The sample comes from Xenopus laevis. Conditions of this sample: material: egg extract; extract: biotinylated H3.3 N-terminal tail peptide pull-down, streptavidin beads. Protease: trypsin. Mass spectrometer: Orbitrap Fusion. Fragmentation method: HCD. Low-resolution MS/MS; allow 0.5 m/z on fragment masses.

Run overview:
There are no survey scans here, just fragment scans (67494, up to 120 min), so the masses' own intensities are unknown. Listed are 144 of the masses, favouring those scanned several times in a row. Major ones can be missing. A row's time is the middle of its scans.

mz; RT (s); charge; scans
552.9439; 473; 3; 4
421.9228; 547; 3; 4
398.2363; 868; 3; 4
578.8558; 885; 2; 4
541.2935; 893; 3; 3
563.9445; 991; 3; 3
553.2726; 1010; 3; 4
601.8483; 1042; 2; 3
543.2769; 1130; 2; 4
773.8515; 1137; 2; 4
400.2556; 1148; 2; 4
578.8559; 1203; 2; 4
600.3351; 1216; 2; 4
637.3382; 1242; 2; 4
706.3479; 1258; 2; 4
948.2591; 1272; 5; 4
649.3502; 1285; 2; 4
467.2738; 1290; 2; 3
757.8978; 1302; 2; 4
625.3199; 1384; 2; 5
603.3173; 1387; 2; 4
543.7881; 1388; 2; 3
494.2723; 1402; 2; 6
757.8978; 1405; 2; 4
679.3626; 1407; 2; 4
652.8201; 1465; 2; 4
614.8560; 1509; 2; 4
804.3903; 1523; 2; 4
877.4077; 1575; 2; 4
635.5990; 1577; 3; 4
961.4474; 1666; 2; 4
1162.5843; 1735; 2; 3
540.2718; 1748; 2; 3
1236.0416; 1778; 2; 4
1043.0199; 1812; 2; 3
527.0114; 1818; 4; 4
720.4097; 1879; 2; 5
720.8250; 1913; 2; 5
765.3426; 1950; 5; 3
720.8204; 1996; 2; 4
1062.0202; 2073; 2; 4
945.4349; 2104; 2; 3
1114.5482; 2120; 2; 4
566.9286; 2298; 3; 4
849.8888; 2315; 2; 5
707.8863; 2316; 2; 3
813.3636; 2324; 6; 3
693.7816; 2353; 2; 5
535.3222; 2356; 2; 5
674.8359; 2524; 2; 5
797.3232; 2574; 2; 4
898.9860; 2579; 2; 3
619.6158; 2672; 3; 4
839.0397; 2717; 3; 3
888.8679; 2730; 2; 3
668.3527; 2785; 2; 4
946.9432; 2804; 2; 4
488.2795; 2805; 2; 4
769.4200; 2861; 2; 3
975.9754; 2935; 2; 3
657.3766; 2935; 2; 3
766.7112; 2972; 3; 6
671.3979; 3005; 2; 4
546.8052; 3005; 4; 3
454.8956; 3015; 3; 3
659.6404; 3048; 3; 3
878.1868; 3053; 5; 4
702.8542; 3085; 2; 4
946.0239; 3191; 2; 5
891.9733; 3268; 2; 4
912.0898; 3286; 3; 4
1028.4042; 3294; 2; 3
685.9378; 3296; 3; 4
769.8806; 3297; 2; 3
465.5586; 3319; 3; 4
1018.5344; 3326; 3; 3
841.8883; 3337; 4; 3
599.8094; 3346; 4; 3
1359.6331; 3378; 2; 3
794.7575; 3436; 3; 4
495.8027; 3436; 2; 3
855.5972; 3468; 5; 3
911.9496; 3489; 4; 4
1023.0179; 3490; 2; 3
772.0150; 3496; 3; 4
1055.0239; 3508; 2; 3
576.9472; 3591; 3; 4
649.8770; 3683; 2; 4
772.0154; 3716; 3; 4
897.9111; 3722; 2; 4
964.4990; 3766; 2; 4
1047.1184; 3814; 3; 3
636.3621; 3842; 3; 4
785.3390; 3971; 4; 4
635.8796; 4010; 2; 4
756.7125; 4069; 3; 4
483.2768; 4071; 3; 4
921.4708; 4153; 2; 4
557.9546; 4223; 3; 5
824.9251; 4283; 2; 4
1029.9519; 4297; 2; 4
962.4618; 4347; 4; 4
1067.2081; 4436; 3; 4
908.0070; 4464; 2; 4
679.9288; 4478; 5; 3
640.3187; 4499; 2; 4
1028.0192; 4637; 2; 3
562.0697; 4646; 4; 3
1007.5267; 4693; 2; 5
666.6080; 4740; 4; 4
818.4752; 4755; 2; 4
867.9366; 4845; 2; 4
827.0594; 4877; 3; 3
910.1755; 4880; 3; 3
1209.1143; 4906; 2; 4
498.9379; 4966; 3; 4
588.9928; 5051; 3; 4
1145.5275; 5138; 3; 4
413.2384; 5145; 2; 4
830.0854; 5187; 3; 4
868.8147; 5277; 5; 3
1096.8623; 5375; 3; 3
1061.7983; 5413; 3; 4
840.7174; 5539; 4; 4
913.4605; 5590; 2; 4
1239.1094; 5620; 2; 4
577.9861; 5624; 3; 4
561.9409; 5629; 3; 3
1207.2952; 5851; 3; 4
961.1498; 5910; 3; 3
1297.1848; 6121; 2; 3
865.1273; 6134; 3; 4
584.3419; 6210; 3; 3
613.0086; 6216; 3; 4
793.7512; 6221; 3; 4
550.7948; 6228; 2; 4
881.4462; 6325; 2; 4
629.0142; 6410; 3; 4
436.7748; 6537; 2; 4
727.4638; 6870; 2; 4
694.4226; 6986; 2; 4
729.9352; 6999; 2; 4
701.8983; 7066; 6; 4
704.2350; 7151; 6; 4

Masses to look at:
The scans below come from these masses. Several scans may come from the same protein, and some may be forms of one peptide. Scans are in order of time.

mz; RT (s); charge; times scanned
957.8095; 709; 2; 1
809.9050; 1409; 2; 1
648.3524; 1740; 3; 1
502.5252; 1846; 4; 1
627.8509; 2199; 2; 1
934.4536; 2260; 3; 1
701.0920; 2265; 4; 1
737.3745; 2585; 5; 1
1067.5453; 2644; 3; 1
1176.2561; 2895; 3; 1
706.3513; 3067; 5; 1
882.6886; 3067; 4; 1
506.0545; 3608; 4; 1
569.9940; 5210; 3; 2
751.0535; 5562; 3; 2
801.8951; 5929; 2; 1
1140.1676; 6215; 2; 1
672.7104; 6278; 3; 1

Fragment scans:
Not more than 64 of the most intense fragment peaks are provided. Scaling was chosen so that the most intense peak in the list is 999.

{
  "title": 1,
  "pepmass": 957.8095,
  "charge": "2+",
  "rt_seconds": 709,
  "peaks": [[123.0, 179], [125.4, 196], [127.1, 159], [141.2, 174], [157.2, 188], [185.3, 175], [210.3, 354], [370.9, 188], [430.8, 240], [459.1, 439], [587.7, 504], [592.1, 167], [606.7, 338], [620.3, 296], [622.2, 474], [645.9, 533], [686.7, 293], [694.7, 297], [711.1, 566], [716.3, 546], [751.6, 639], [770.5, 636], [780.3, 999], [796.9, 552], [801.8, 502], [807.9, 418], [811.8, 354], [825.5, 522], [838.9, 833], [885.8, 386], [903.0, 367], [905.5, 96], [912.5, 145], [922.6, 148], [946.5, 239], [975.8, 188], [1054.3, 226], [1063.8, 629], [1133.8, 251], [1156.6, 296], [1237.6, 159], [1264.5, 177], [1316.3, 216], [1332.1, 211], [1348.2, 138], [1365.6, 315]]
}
Peak labels: -
Potential peptides: none found

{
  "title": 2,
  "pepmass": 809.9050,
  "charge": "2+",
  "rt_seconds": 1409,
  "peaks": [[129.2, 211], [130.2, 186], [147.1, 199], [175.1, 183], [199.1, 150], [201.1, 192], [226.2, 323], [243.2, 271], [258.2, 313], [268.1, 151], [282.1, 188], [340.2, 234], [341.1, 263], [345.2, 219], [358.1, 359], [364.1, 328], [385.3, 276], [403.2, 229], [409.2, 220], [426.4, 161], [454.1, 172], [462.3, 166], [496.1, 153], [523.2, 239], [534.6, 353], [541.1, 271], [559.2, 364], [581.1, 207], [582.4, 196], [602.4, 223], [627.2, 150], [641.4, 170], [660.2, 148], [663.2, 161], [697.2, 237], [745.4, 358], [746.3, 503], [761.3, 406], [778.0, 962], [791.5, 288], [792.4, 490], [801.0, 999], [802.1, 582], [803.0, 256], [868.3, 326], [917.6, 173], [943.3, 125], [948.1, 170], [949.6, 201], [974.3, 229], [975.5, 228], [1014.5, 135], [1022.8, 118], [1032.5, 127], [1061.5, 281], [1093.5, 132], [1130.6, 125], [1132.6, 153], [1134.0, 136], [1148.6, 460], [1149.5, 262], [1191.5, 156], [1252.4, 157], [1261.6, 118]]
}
Peak labels: 147.1 (y1), 403.2 (y3), 602.4 (y5), 1061.5 (y10), 1148.6 (y11), 1261.6 (y12), 358.1 (b3), 746.3 (b7), 258.2 (y2-17), 385.3 (y3-18), 1130.6 (y11-18), 226.2 (b2-17), 340.2 (b3-18), 341.1 (b3-17), 454.1 (b4-17), 801.0 (precursor-18^2), 1149.5 (y11 iso1)
Potential peptides:
1. QNDISSTASLAQQQK - 99%
Source protein: Anillin (anln, Q801E2)

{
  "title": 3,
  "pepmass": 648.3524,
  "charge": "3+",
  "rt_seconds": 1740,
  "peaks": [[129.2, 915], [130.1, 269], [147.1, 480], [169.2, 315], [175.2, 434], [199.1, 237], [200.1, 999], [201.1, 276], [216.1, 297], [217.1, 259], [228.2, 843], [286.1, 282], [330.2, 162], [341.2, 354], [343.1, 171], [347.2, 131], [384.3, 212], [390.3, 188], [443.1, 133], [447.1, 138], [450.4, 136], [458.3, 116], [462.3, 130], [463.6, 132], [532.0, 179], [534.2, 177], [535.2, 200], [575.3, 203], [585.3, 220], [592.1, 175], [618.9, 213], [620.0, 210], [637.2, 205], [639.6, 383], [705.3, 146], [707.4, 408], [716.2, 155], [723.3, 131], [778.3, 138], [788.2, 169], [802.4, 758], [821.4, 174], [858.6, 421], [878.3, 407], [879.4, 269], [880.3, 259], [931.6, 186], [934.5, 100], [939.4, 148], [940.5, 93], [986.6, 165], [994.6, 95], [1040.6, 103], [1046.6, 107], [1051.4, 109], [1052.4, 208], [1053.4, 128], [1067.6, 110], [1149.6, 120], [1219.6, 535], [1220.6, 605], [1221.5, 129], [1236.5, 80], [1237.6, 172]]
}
Peak labels: 147.1 (y1), 390.3 (y4), 707.4 (y7), 778.3 (y8), 1051.4 (y11), 1219.6 (y13), 802.4 (y17^2), 535.2 (y17^3), 858.6 (y18^2), 228.2 (b2), 341.2 (b3), 821.4 (b8), 447.1 (b9^2), 618.9 (b13^2), 129.2 (y1-18), 200.1 (a2)
Potential peptides:
1. NILPASKPASSVASTEVSGK - 99%
Source protein: Anillin (anln, Q801E2)

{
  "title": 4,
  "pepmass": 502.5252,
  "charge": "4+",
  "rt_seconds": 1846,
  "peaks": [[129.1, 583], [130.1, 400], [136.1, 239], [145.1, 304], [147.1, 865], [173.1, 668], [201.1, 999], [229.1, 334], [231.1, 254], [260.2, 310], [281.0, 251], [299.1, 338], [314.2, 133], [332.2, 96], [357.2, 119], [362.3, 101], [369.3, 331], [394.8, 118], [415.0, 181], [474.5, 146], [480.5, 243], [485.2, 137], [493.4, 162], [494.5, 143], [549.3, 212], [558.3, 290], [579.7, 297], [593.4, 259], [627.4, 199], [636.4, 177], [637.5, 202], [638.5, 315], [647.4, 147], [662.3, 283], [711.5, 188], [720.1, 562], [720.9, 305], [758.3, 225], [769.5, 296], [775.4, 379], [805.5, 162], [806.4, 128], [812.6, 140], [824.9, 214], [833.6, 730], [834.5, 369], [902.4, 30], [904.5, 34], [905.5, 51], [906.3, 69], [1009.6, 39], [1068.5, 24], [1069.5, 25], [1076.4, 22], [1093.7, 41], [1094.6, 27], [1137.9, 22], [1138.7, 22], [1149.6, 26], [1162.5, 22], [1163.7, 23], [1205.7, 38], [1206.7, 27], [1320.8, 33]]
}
Peak labels: -
Potential peptides: unknown

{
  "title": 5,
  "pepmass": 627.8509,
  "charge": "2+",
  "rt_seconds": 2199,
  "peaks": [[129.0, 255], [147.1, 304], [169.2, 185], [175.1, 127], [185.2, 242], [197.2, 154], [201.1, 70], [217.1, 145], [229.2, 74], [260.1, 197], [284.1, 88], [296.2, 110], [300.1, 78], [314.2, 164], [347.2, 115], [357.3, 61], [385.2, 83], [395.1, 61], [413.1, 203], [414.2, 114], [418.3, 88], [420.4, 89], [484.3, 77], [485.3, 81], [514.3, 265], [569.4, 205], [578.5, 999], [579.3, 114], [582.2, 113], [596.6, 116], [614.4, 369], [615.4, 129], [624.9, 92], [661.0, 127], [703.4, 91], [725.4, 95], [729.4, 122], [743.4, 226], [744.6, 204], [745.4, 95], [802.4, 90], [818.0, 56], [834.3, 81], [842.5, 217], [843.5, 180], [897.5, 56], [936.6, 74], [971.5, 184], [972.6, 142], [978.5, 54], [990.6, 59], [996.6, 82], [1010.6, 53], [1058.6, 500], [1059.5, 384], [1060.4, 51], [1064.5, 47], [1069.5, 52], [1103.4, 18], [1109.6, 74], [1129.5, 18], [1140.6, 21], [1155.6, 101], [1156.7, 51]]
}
Peak labels: 147.1 (y1), 260.1 (y2), 347.2 (y3), 418.3 (y4), 614.4 (y6), 743.4 (y7), 842.5 (y8), 971.5 (y9), 1058.6 (y10), 1155.6 (y11), 578.5 (y11^2), 197.2 (b2), 284.1 (b3), 413.1 (b4), 129.0 (y1-18), 725.4 (y7-18), 569.4 (y11-18^2), 395.1 (b4-18), 978.5 (b10-17), 169.2 (a2), 385.2 (a4), 484.3 (a5), 615.4 (y6 iso1), 972.6 (y9 iso1), 1059.5 (y10 iso1), 1156.7 (y11 iso1)
Potential peptides:
1. VPSEVEPVASIK - 99%
Source protein: Caprin-2 (XELAEV_18016752mg, A0A974DCM1)

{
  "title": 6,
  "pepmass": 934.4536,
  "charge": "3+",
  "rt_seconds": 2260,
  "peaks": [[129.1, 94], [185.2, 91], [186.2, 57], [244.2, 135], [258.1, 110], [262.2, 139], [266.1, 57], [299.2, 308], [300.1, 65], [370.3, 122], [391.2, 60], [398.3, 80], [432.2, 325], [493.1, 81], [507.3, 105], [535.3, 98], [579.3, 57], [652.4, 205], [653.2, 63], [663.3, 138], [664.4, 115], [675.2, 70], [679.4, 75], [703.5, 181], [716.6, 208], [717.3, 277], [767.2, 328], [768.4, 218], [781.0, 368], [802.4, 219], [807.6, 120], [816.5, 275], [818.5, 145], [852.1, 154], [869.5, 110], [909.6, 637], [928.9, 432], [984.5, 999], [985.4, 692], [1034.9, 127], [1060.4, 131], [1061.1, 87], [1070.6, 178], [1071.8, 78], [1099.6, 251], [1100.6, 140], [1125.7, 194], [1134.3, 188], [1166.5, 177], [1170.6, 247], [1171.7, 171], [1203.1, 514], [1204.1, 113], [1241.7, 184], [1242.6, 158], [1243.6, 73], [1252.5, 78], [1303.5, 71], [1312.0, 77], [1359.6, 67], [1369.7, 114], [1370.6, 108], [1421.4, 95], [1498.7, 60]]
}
Peak labels: 262.2 (y2), 391.2 (y3), 703.5 (y6), 816.5 (y7), 493.1 (y9^2), 1099.6 (y10), 1170.6 (y11), 1241.7 (y12), 1369.7 (y13), 1498.7 (y14), 1034.9 (y19^2), 1134.3 (y21^2), 802.4 (y22^3), 1252.5 (y23^2), 185.2 (b2), 299.2 (b3), 398.3 (b4), 535.3 (b5), 663.3 (b6), 1166.5 (b11), 652.4 (b12^2), 781.0 (b14^2), 852.1 (b16^2), 909.6 (b17^2), 869.5 (y8-18), 1061.1 (y20-18^2), 370.3 (a4), 507.3 (a5), 717.3 (b13^2 or b7-17), 818.5 (y15^2 or b8-17), 1100.6 (y10 iso1), 1171.7 (y11 iso1), 1242.6 (y12 iso1), 1370.6 (y13 iso1)
Potential peptides:
1. LANVHQATSEN[Deamidated]HEQAADPAIQALESR - 85%
2. LANVHQ[Deamidated]ATSENHEQAADPAIQALESR - 10%
Source protein: Aminoacyl tRNA synthase complex-interacting multifunctional protein 2 (aimp2.L, Q7ZYD7)

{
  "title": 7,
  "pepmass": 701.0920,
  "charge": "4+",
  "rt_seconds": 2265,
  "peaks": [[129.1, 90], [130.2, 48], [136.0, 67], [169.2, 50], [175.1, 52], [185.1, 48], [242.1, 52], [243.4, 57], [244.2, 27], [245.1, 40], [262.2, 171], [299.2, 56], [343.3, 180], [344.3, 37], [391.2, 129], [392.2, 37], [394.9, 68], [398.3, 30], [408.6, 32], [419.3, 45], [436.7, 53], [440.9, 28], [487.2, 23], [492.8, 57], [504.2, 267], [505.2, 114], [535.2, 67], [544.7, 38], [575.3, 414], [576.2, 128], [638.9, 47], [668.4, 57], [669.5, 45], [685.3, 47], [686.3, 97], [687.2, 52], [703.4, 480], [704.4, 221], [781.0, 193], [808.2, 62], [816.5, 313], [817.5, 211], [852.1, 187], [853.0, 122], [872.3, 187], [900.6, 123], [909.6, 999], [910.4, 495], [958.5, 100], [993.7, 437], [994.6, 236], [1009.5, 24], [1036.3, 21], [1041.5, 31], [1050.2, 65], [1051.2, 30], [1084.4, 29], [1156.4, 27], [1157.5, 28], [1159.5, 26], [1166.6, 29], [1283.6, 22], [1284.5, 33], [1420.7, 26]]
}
Same neutral mass as scan 6, in a different charge state and at about the same time. Recurring here: that scan's b11, b14^2, b16^2, b17^2, y2, y3, y6 and y9^2.
Peak labels: 175.1 (y1), 262.2 (y2), 391.2 (y3), 504.2 (y4), 575.3 (y5), 703.4 (y6), 492.8 (y9^2), 185.1 (b2), 299.2 (b3), 398.3 (b4), 535.2 (b5), 1166.6 (b11), 781.0 (b14^2), 852.1 (b16^2), 909.6 (b17^2), 993.7 (b19^2), 245.1 (y2-17), 487.2 (y4-17), 686.3 (y6-17), 900.6 (b17-18^2), 816.5 (y7 or b15^2), 392.2 (y3 iso1), 505.2 (y4 iso1), 576.2 (y5 iso1), 687.2 (y6-17 iso1), 704.4 (y6 iso1)
Potential peptides:
1. LANVHQATSEN[Deamidated]HEQAADPAIQALESR - 80%
2. LANVHQ[Deamidated]ATSENHEQAADPAIQALESR - 10%
3. LANVHQATSENHEQ[Deamidated]AADPAIQALESR - 5%
Source protein: Aminoacyl tRNA synthase complex-interacting multifunctional protein 2 (aimp2.L, Q7ZYD7)

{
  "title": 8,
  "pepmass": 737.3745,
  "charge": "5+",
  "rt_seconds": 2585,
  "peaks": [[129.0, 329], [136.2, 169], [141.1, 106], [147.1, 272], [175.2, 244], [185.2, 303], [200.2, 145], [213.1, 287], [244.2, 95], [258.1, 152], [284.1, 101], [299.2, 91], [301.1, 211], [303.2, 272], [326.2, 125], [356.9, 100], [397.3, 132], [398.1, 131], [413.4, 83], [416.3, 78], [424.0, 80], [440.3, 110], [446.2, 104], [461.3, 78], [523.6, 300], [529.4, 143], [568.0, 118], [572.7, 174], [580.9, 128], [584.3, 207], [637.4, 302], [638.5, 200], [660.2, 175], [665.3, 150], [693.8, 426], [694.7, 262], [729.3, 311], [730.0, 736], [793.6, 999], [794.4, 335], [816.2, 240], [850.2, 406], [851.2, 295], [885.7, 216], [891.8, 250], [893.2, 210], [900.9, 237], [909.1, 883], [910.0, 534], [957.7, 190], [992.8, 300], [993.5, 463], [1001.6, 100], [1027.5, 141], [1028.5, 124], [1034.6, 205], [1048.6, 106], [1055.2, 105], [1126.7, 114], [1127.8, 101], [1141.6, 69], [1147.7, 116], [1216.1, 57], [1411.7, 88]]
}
Peak labels: 175.2 (y1), 303.2 (y2), 416.3 (y3), 529.4 (y4), 637.4 (y10^2), 693.8 (y11^2), 729.3 (y12^2), 793.6 (y13^2), 850.2 (y14^2), 885.7 (y15^2), 1027.5 (y18^2), 185.2 (b2), 299.2 (b3), 816.2 (b15^2), 909.1 (b17^2), 957.7 (b18^2), 992.8 (b19^2), 1034.6 (b10-17), 1126.7 (y20^2 or y9-18)
Potential peptides:
1. LANVHQATSENHEQAADPAIQALESRQEDILKR - 99%
Source protein: Aminoacyl tRNA synthase complex-interacting multifunctional protein 2 (aimp2.L, Q7ZYD7)

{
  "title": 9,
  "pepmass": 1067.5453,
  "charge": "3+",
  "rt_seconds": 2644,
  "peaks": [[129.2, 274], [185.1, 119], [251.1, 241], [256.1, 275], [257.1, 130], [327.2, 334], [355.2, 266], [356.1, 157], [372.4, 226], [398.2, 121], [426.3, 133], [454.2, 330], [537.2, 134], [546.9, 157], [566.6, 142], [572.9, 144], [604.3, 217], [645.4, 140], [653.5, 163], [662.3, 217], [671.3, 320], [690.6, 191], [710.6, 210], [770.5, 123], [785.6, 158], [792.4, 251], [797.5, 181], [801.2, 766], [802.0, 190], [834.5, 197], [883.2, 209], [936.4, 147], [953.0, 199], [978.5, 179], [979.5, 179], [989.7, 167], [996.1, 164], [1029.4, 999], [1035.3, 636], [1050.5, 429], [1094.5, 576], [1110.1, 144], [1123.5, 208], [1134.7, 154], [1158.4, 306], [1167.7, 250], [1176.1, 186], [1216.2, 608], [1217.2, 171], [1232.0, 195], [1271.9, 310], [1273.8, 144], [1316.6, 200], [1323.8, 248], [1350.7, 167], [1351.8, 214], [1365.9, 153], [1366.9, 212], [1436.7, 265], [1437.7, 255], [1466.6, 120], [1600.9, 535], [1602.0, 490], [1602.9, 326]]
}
Peak labels: 1094.5 (y10), 834.5 (y16^2), 1167.7 (y22^2), 1216.2 (y23^2), 185.1 (b2), 256.1 (b3), 355.2 (b4), 454.2 (b5), 770.5 (b8), 662.3 (b13^2), 1436.7 (b14), 797.5 (b24^3), 785.6 (y16-98^2), 537.2 (b6-18), 327.2 (a4), 426.3 (a5), 1323.8 (y25^2 or b13), 1035.3 (precursor-98^3), 1437.7 (b14 iso1)
Potential peptides:
1. SPAVVTSKPNENVLPASSSLKPVSANSS[Phospho]PQK - 55%
2. SPAVVTSKPNENVLPASSSLKPVSANS[Phospho]SPQK - 20%
3. SPAVVTSKPNENVLPASSSLKPVS[Phospho]ANSSPQK - 10%
Source protein: Anillin (anln, Q801E2)

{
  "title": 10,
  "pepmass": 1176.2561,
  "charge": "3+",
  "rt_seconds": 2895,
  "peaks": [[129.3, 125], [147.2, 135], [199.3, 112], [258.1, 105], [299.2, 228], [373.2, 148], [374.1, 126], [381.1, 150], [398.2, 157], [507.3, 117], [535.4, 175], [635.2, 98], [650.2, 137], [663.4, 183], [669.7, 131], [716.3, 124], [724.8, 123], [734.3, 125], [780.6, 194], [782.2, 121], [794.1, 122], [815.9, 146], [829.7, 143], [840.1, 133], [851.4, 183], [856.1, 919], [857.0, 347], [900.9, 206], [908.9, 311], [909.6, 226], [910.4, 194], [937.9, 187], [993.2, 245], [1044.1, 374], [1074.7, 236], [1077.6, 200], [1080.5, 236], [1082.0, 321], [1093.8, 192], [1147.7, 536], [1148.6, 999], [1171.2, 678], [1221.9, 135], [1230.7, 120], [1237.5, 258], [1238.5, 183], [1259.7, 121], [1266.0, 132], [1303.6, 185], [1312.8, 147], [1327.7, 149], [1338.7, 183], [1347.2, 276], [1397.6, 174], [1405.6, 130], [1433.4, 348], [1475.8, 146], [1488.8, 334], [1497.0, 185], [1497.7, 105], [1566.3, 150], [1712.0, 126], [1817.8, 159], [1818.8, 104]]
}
Relative to scan 8, the neutral mass is about 156.09 Da lighter. The peaks in common include that scan's b3, b15^2, b17^2 and b19^2. Moved by the same mass: that scan's y2 to 147.2 (y1 here).
Peak labels: 147.2 (y1), 1230.7 (y10), 856.1 (y15^2), 1303.6 (y23^2), 1397.6 (y25^2), 1497.0 (y27^2), 1044.1 (y28^3), 299.2 (b3), 398.2 (b4), 535.4 (b5), 663.4 (b6), 734.3 (b7), 780.6 (b14^2), 815.9 (b15^2), 851.4 (b16^2), 908.9 (b17^2), 993.2 (b19^2), 381.1 (b4-17), 507.3 (a5), 373.2 (y3 or y6^2), 716.3 (b7-18 or b13^2), 1148.6 (b11-17 or b22^2)
Potential peptides:
1. LANVHQATSENHEQAADPAIQALESRQEDILK - 99%
Source protein: Aminoacyl tRNA synthase complex-interacting multifunctional protein 2 (aimp2.L, Q7ZYD7)

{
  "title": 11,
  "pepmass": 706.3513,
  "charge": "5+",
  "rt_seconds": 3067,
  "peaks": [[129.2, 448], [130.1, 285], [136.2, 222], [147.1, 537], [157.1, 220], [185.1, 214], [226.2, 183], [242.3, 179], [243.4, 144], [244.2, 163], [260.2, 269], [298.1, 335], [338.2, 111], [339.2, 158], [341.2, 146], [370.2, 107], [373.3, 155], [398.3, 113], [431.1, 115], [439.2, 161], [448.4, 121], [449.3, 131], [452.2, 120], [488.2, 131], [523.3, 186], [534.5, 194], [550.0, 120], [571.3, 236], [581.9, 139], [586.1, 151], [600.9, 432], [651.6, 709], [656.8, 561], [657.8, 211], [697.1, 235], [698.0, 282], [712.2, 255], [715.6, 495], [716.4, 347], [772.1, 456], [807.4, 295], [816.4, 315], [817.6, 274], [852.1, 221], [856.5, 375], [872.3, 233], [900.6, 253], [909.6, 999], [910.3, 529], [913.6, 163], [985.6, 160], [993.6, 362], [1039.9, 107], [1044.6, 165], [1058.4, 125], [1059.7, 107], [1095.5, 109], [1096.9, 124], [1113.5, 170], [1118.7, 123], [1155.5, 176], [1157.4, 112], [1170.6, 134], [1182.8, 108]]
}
Against scan 10, this peptide measures about 0.97 Da heavier. The peaks in common include that scan's b4, b15^2, b19^2 and y1.
Peak labels: 147.1 (y1), 260.2 (y2), 373.3 (y3), 488.2 (y4), 651.6 (y11^2), 715.6 (y12^2), 772.1 (y13^2), 913.6 (y16^2), 656.8 (y18^3), 1113.5 (y20^2), 185.1 (b2), 398.3 (b4), 816.4 (b15^2), 852.1 (b16^2), 909.6 (b17^2), 993.6 (b19^2), 129.2 (y1-18), 242.3 (y2-18), 900.6 (b17-18^2), 157.1 (a2), 370.2 (a4)
Potential peptides:
1. LANVHQATSENHEQ[Deamidated]AADPAIQALESRQEDILK - 60%
2. LANVHQATSEN[Deamidated]HEQAADPAIQALESRQEDILK - 15%
Source protein: Aminoacyl tRNA synthase complex-interacting multifunctional protein 2 (aimp2.L, Q7ZYD7), if the peptide is right

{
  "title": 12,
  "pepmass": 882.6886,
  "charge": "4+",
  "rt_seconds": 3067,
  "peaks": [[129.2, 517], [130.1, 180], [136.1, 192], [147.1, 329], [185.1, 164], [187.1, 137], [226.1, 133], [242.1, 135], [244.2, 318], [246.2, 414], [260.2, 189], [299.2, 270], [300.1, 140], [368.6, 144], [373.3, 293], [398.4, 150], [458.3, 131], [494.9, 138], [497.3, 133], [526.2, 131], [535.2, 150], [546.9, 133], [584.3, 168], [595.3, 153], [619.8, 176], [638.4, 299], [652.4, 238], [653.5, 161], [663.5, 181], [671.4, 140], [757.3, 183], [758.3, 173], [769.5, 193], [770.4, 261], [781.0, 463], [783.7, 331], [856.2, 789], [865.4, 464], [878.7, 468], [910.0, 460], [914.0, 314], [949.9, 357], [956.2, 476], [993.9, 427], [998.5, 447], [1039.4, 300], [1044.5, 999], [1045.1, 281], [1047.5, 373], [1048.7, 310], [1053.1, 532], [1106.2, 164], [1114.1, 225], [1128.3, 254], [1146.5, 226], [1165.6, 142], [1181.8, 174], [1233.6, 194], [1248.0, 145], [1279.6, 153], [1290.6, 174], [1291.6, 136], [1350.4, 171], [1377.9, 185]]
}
Peak labels: 147.1 (y1), 260.2 (y2), 373.3 (y3), 187.1 (y3^2), 494.9 (y8^2), 856.2 (y15^2), 914.0 (y16^2), 1181.8 (y21^2), 956.2 (y26^3), 998.5 (y27^3), 1044.5 (y28^3), 185.1 (b2), 299.2 (b3), 398.4 (b4), 535.2 (b5), 663.5 (b6), 526.2 (b10^2), 652.4 (b12^2), 781.0 (b14^2), 993.9 (b19^2), 1114.1 (b21^2), 129.2 (y1-18), 242.1 (y2-18)
Potential peptides:
1. LANVHQATSEN[Deamidated]HEQAADPAIQALESRQEDILK - 45%
2. LANVHQATSENHEQAADPAIQ[Deamidated]ALESRQEDILK - 15%
3. LANVHQATSENHEQ[Deamidated]AADPAIQALESRQEDILK - 15%
4. LANVHQ[Deamidated]ATSENHEQAADPAIQALESRQEDILK - 5%
Source protein: Aminoacyl tRNA synthase complex-interacting multifunctional protein 2 (aimp2.L, Q7ZYD7)

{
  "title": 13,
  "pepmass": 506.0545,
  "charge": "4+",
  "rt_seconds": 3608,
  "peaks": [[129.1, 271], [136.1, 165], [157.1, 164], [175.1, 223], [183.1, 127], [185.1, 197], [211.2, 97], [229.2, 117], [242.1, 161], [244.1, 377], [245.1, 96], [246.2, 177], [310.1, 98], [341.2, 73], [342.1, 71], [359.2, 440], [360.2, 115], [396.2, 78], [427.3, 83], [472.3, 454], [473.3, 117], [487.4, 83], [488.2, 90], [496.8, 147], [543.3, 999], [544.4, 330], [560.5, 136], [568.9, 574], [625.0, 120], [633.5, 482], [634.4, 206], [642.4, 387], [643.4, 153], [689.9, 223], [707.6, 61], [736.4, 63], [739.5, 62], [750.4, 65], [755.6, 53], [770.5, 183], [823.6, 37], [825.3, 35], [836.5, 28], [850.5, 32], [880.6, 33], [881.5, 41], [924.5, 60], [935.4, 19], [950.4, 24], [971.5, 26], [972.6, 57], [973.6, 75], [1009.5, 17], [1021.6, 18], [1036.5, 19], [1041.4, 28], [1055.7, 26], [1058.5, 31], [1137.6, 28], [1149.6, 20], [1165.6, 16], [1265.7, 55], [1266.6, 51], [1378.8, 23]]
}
Peak labels: -
Potential peptides: none found

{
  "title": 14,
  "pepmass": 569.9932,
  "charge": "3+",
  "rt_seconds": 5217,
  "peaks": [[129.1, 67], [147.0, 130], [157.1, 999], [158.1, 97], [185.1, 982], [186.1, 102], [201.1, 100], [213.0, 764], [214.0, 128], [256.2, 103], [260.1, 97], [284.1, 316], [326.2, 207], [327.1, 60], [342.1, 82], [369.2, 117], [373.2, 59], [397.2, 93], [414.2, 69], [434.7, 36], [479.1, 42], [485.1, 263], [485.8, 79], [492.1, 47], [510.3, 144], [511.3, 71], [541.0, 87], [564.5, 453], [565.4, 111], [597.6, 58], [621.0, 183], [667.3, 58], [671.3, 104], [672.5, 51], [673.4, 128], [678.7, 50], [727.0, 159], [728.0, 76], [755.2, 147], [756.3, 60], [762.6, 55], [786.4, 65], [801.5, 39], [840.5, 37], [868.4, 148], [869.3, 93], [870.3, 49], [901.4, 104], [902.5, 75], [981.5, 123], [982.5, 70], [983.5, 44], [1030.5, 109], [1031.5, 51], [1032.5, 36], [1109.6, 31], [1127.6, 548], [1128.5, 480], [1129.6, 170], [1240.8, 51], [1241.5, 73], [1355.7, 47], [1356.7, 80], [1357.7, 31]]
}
Peak labels: 147.0 (y1), 868.4 (y8), 434.7 (y8^2), 981.5 (y9), 762.6 (y14^2), 541.0 (y15^3), 185.1 (b2), 414.2 (b4), 840.5 (b8), 485.1 (b9^2), 1240.8 (b12), 621.0 (b12^2), 671.3 (b13^2), 129.1 (y1-18), 397.2 (b4-17), 1109.6 (b11-17), 157.1 (a2), 869.3 (y8 iso1), 982.5 (y9 iso1)
Potential peptides:
1. SPKTTVLIKSANTGYK - 99%
Source protein: NXPE family member 3-like isoform X1 (LOC121393083, A0A8J1MNC1)

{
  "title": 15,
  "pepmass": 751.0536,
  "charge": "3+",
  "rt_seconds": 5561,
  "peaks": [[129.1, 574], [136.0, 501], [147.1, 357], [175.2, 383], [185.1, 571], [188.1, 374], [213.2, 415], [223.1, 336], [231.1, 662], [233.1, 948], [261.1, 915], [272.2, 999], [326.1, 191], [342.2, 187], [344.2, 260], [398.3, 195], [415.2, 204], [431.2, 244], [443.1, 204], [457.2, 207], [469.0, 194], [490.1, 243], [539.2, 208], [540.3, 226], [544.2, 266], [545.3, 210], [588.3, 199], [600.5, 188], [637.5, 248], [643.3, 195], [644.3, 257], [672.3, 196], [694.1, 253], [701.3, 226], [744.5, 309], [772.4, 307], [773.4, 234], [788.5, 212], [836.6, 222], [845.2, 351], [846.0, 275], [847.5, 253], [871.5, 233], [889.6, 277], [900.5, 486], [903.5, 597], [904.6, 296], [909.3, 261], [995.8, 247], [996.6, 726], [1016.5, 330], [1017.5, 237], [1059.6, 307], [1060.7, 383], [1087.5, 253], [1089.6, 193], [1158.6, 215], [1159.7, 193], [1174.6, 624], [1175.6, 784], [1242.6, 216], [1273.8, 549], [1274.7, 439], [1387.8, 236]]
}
Peak labels: 175.2 (y1), 431.2 (y3), 544.2 (y4), 643.3 (y5), 772.4 (y6), 903.5 (y7), 1016.5 (y8), 1087.5 (y9), 1174.6 (y10), 588.3 (y10^2), 1273.8 (y11), 637.5 (y11^2), 694.1 (y12^2), 744.5 (y13^2), 845.2 (y15^2), 909.3 (y16^2), 995.8 (y18^2), 1060.7 (y19^2), 261.1 (b2), 539.2 (b10^2), 233.1 (a2), 904.6 (y7 iso1), 1017.5 (y8 iso1), 1274.7 (y11 iso1)
Potential peptides:
1. MESSQNSTIVSALMEVIQKR - 99%
Source protein: LOC733265 protein (LOC733265, A1L3E1)

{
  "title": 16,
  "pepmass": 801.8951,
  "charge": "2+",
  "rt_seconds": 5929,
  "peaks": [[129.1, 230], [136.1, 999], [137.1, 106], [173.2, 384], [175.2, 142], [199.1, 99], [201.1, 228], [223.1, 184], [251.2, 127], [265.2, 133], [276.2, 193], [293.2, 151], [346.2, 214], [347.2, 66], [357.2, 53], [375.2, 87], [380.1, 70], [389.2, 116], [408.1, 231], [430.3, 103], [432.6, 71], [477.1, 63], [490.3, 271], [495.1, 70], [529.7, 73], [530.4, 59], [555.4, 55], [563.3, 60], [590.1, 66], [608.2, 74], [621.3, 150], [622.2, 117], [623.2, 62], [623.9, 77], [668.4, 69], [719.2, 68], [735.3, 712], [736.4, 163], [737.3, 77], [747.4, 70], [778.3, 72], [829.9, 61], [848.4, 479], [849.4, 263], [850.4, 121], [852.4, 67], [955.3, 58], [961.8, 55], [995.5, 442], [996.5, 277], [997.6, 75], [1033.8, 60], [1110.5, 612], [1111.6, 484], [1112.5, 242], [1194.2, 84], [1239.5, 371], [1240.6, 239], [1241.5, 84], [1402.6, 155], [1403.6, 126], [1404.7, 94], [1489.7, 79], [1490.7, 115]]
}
Peak labels: 175.2 (y1), 276.2 (y2), 389.2 (y3), 490.3 (y4), 621.3 (y5), 735.3 (y6), 848.4 (y7), 995.5 (y8), 1110.5 (y9), 1239.5 (y10), 1402.6 (y11), 1489.7 (y12), 201.1 (b2), 608.2 (b5), 346.2 (b3-18), 590.1 (b5-18), 173.2 (a2), 136.1 (imm Y), 736.4 (y6 iso1), 849.4 (y7 iso1), 996.5 (y8 iso1), 1111.6 (y9 iso1), 1240.6 (y10 iso1), 1403.6 (y11 iso1)
Potential peptides:
1. LSYEDFLNMTITR - 99%
Source protein: Peflin (pef1.S, A0A974DJ91)

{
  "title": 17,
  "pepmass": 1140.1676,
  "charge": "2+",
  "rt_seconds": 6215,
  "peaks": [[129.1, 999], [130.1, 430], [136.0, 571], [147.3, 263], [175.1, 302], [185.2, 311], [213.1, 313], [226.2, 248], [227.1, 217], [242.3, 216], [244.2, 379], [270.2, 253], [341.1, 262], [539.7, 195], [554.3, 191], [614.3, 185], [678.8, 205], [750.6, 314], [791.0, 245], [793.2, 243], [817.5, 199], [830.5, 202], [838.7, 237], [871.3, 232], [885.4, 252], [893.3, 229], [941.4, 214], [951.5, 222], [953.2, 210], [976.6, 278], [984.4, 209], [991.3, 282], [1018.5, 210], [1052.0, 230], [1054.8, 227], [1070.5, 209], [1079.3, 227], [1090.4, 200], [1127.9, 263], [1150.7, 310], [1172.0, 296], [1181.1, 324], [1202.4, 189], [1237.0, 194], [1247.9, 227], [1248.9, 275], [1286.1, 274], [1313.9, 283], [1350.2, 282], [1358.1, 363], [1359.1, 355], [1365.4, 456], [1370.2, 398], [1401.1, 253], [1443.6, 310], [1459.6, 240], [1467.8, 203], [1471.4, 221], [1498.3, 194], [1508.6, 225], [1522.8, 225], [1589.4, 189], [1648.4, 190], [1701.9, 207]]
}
Peak labels: -
Potential peptides: none found

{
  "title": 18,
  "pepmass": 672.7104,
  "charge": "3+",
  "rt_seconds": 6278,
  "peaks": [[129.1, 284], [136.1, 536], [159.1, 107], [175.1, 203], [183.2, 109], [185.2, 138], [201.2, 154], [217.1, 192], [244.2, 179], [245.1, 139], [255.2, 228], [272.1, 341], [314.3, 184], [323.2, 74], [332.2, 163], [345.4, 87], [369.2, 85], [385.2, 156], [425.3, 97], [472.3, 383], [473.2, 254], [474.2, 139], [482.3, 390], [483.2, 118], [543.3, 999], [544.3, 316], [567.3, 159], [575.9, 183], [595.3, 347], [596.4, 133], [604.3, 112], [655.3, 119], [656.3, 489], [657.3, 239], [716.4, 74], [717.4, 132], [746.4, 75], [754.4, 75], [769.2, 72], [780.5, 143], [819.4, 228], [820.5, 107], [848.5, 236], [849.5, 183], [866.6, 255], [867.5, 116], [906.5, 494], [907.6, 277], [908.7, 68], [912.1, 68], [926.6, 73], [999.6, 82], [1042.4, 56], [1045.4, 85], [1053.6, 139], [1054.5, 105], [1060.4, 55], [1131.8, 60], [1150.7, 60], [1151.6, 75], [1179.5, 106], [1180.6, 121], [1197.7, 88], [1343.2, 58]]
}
Peak labels: 175.1 (y1), 272.1 (y2), 385.2 (y3), 472.3 (y4), 543.3 (y5), 656.3 (y6), 819.4 (y7), 906.5 (y8), 1053.6 (y9), 1150.7 (y10), 575.9 (y10^2), 595.3 (b6), 1197.7 (b12), 255.2 (y2-17), 848.5 (b9-18), 183.2 (a2), 482.3 (b5 or b10^2), 136.1 (imm Y), 544.3 (y5 iso1), 596.4 (b6 iso1), 657.3 (y6 iso1), 820.5 (y7 iso1), 907.6 (y8 iso1), 1054.5 (y9 iso1)
Potential peptides:
1. IPVTALPSSPFSYIASLPR - 99%
Source protein: LOC733265 protein (LOC733265, A1L3E1)

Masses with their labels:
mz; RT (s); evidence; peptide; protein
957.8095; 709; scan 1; not assigned; -
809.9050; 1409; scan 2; QNDISSTASLAQQQK; anln
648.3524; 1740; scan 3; NILPASKPASSVASTEVSGK; anln
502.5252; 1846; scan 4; not assigned; -
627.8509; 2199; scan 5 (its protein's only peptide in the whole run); VPSEVEPVASIK; Caprin-2 (A0A974DCM1) (rests on one peptide)
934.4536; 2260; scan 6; LANVHQATSEN[Deamidated]HEQAADPAIQALESR (site uncertain); aimp2.L
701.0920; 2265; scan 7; LANVHQATSEN[Deamidated]HEQAADPAIQALESR (site uncertain); aimp2.L
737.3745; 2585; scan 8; LANVHQATSENHEQAADPAIQALESRQEDILKR; aimp2.L
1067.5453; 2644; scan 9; SPAVVTSKPNENVLPASSSLKPVSANSS[Phospho]PQK (site uncertain); anln
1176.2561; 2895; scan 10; LANVHQATSENHEQAADPAIQALESRQEDILK; aimp2.L
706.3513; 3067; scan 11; LANVHQATSENHEQ[Deamidated]AADPAIQALESRQEDILK (uncertain); aimp2.L, if the peptide is right
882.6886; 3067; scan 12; LANVHQATSEN[Deamidated]HEQAADPAIQALESRQEDILK (site uncertain); aimp2.L
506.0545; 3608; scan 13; not assigned; -
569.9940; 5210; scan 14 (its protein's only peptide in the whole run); SPKTTVLIKSANTGYK; NXPE family member 3-like isoform X1 (A0A8J1MNC1) (rests on one peptide)
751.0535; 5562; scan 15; MESSQNSTIVSALMEVIQKR; LOC733265 protein (A1L3E1)
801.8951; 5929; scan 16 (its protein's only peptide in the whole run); LSYEDFLNMTITR; pef1.S (rests on one peptide)
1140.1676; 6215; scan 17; not assigned; -
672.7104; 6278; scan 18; IPVTALPSSPFSYIASLPR; LOC733265 protein (A1L3E1)

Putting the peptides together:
- Scans 2, 3 and 9: 3 peptides of Anillin (anln, Q801E2). These scans cover residues 270-289, 297-327 and 411-425 of its 1116 residues.
- Scans 6, 7, 8, 10 and 12: 3 peptides of Aminoacyl tRNA synthase complex-interacting multifunctional protein 2 (aimp2.L, Q7ZYD7). These scans cover residues 25-57 of its 311 residues. Scan 11 may belong here too.
- Scans 15 and 18: 2 peptides of LOC733265 protein (LOC733265, A1L3E1). These scans cover residues 170-188 and 390-409 of its 427 residues.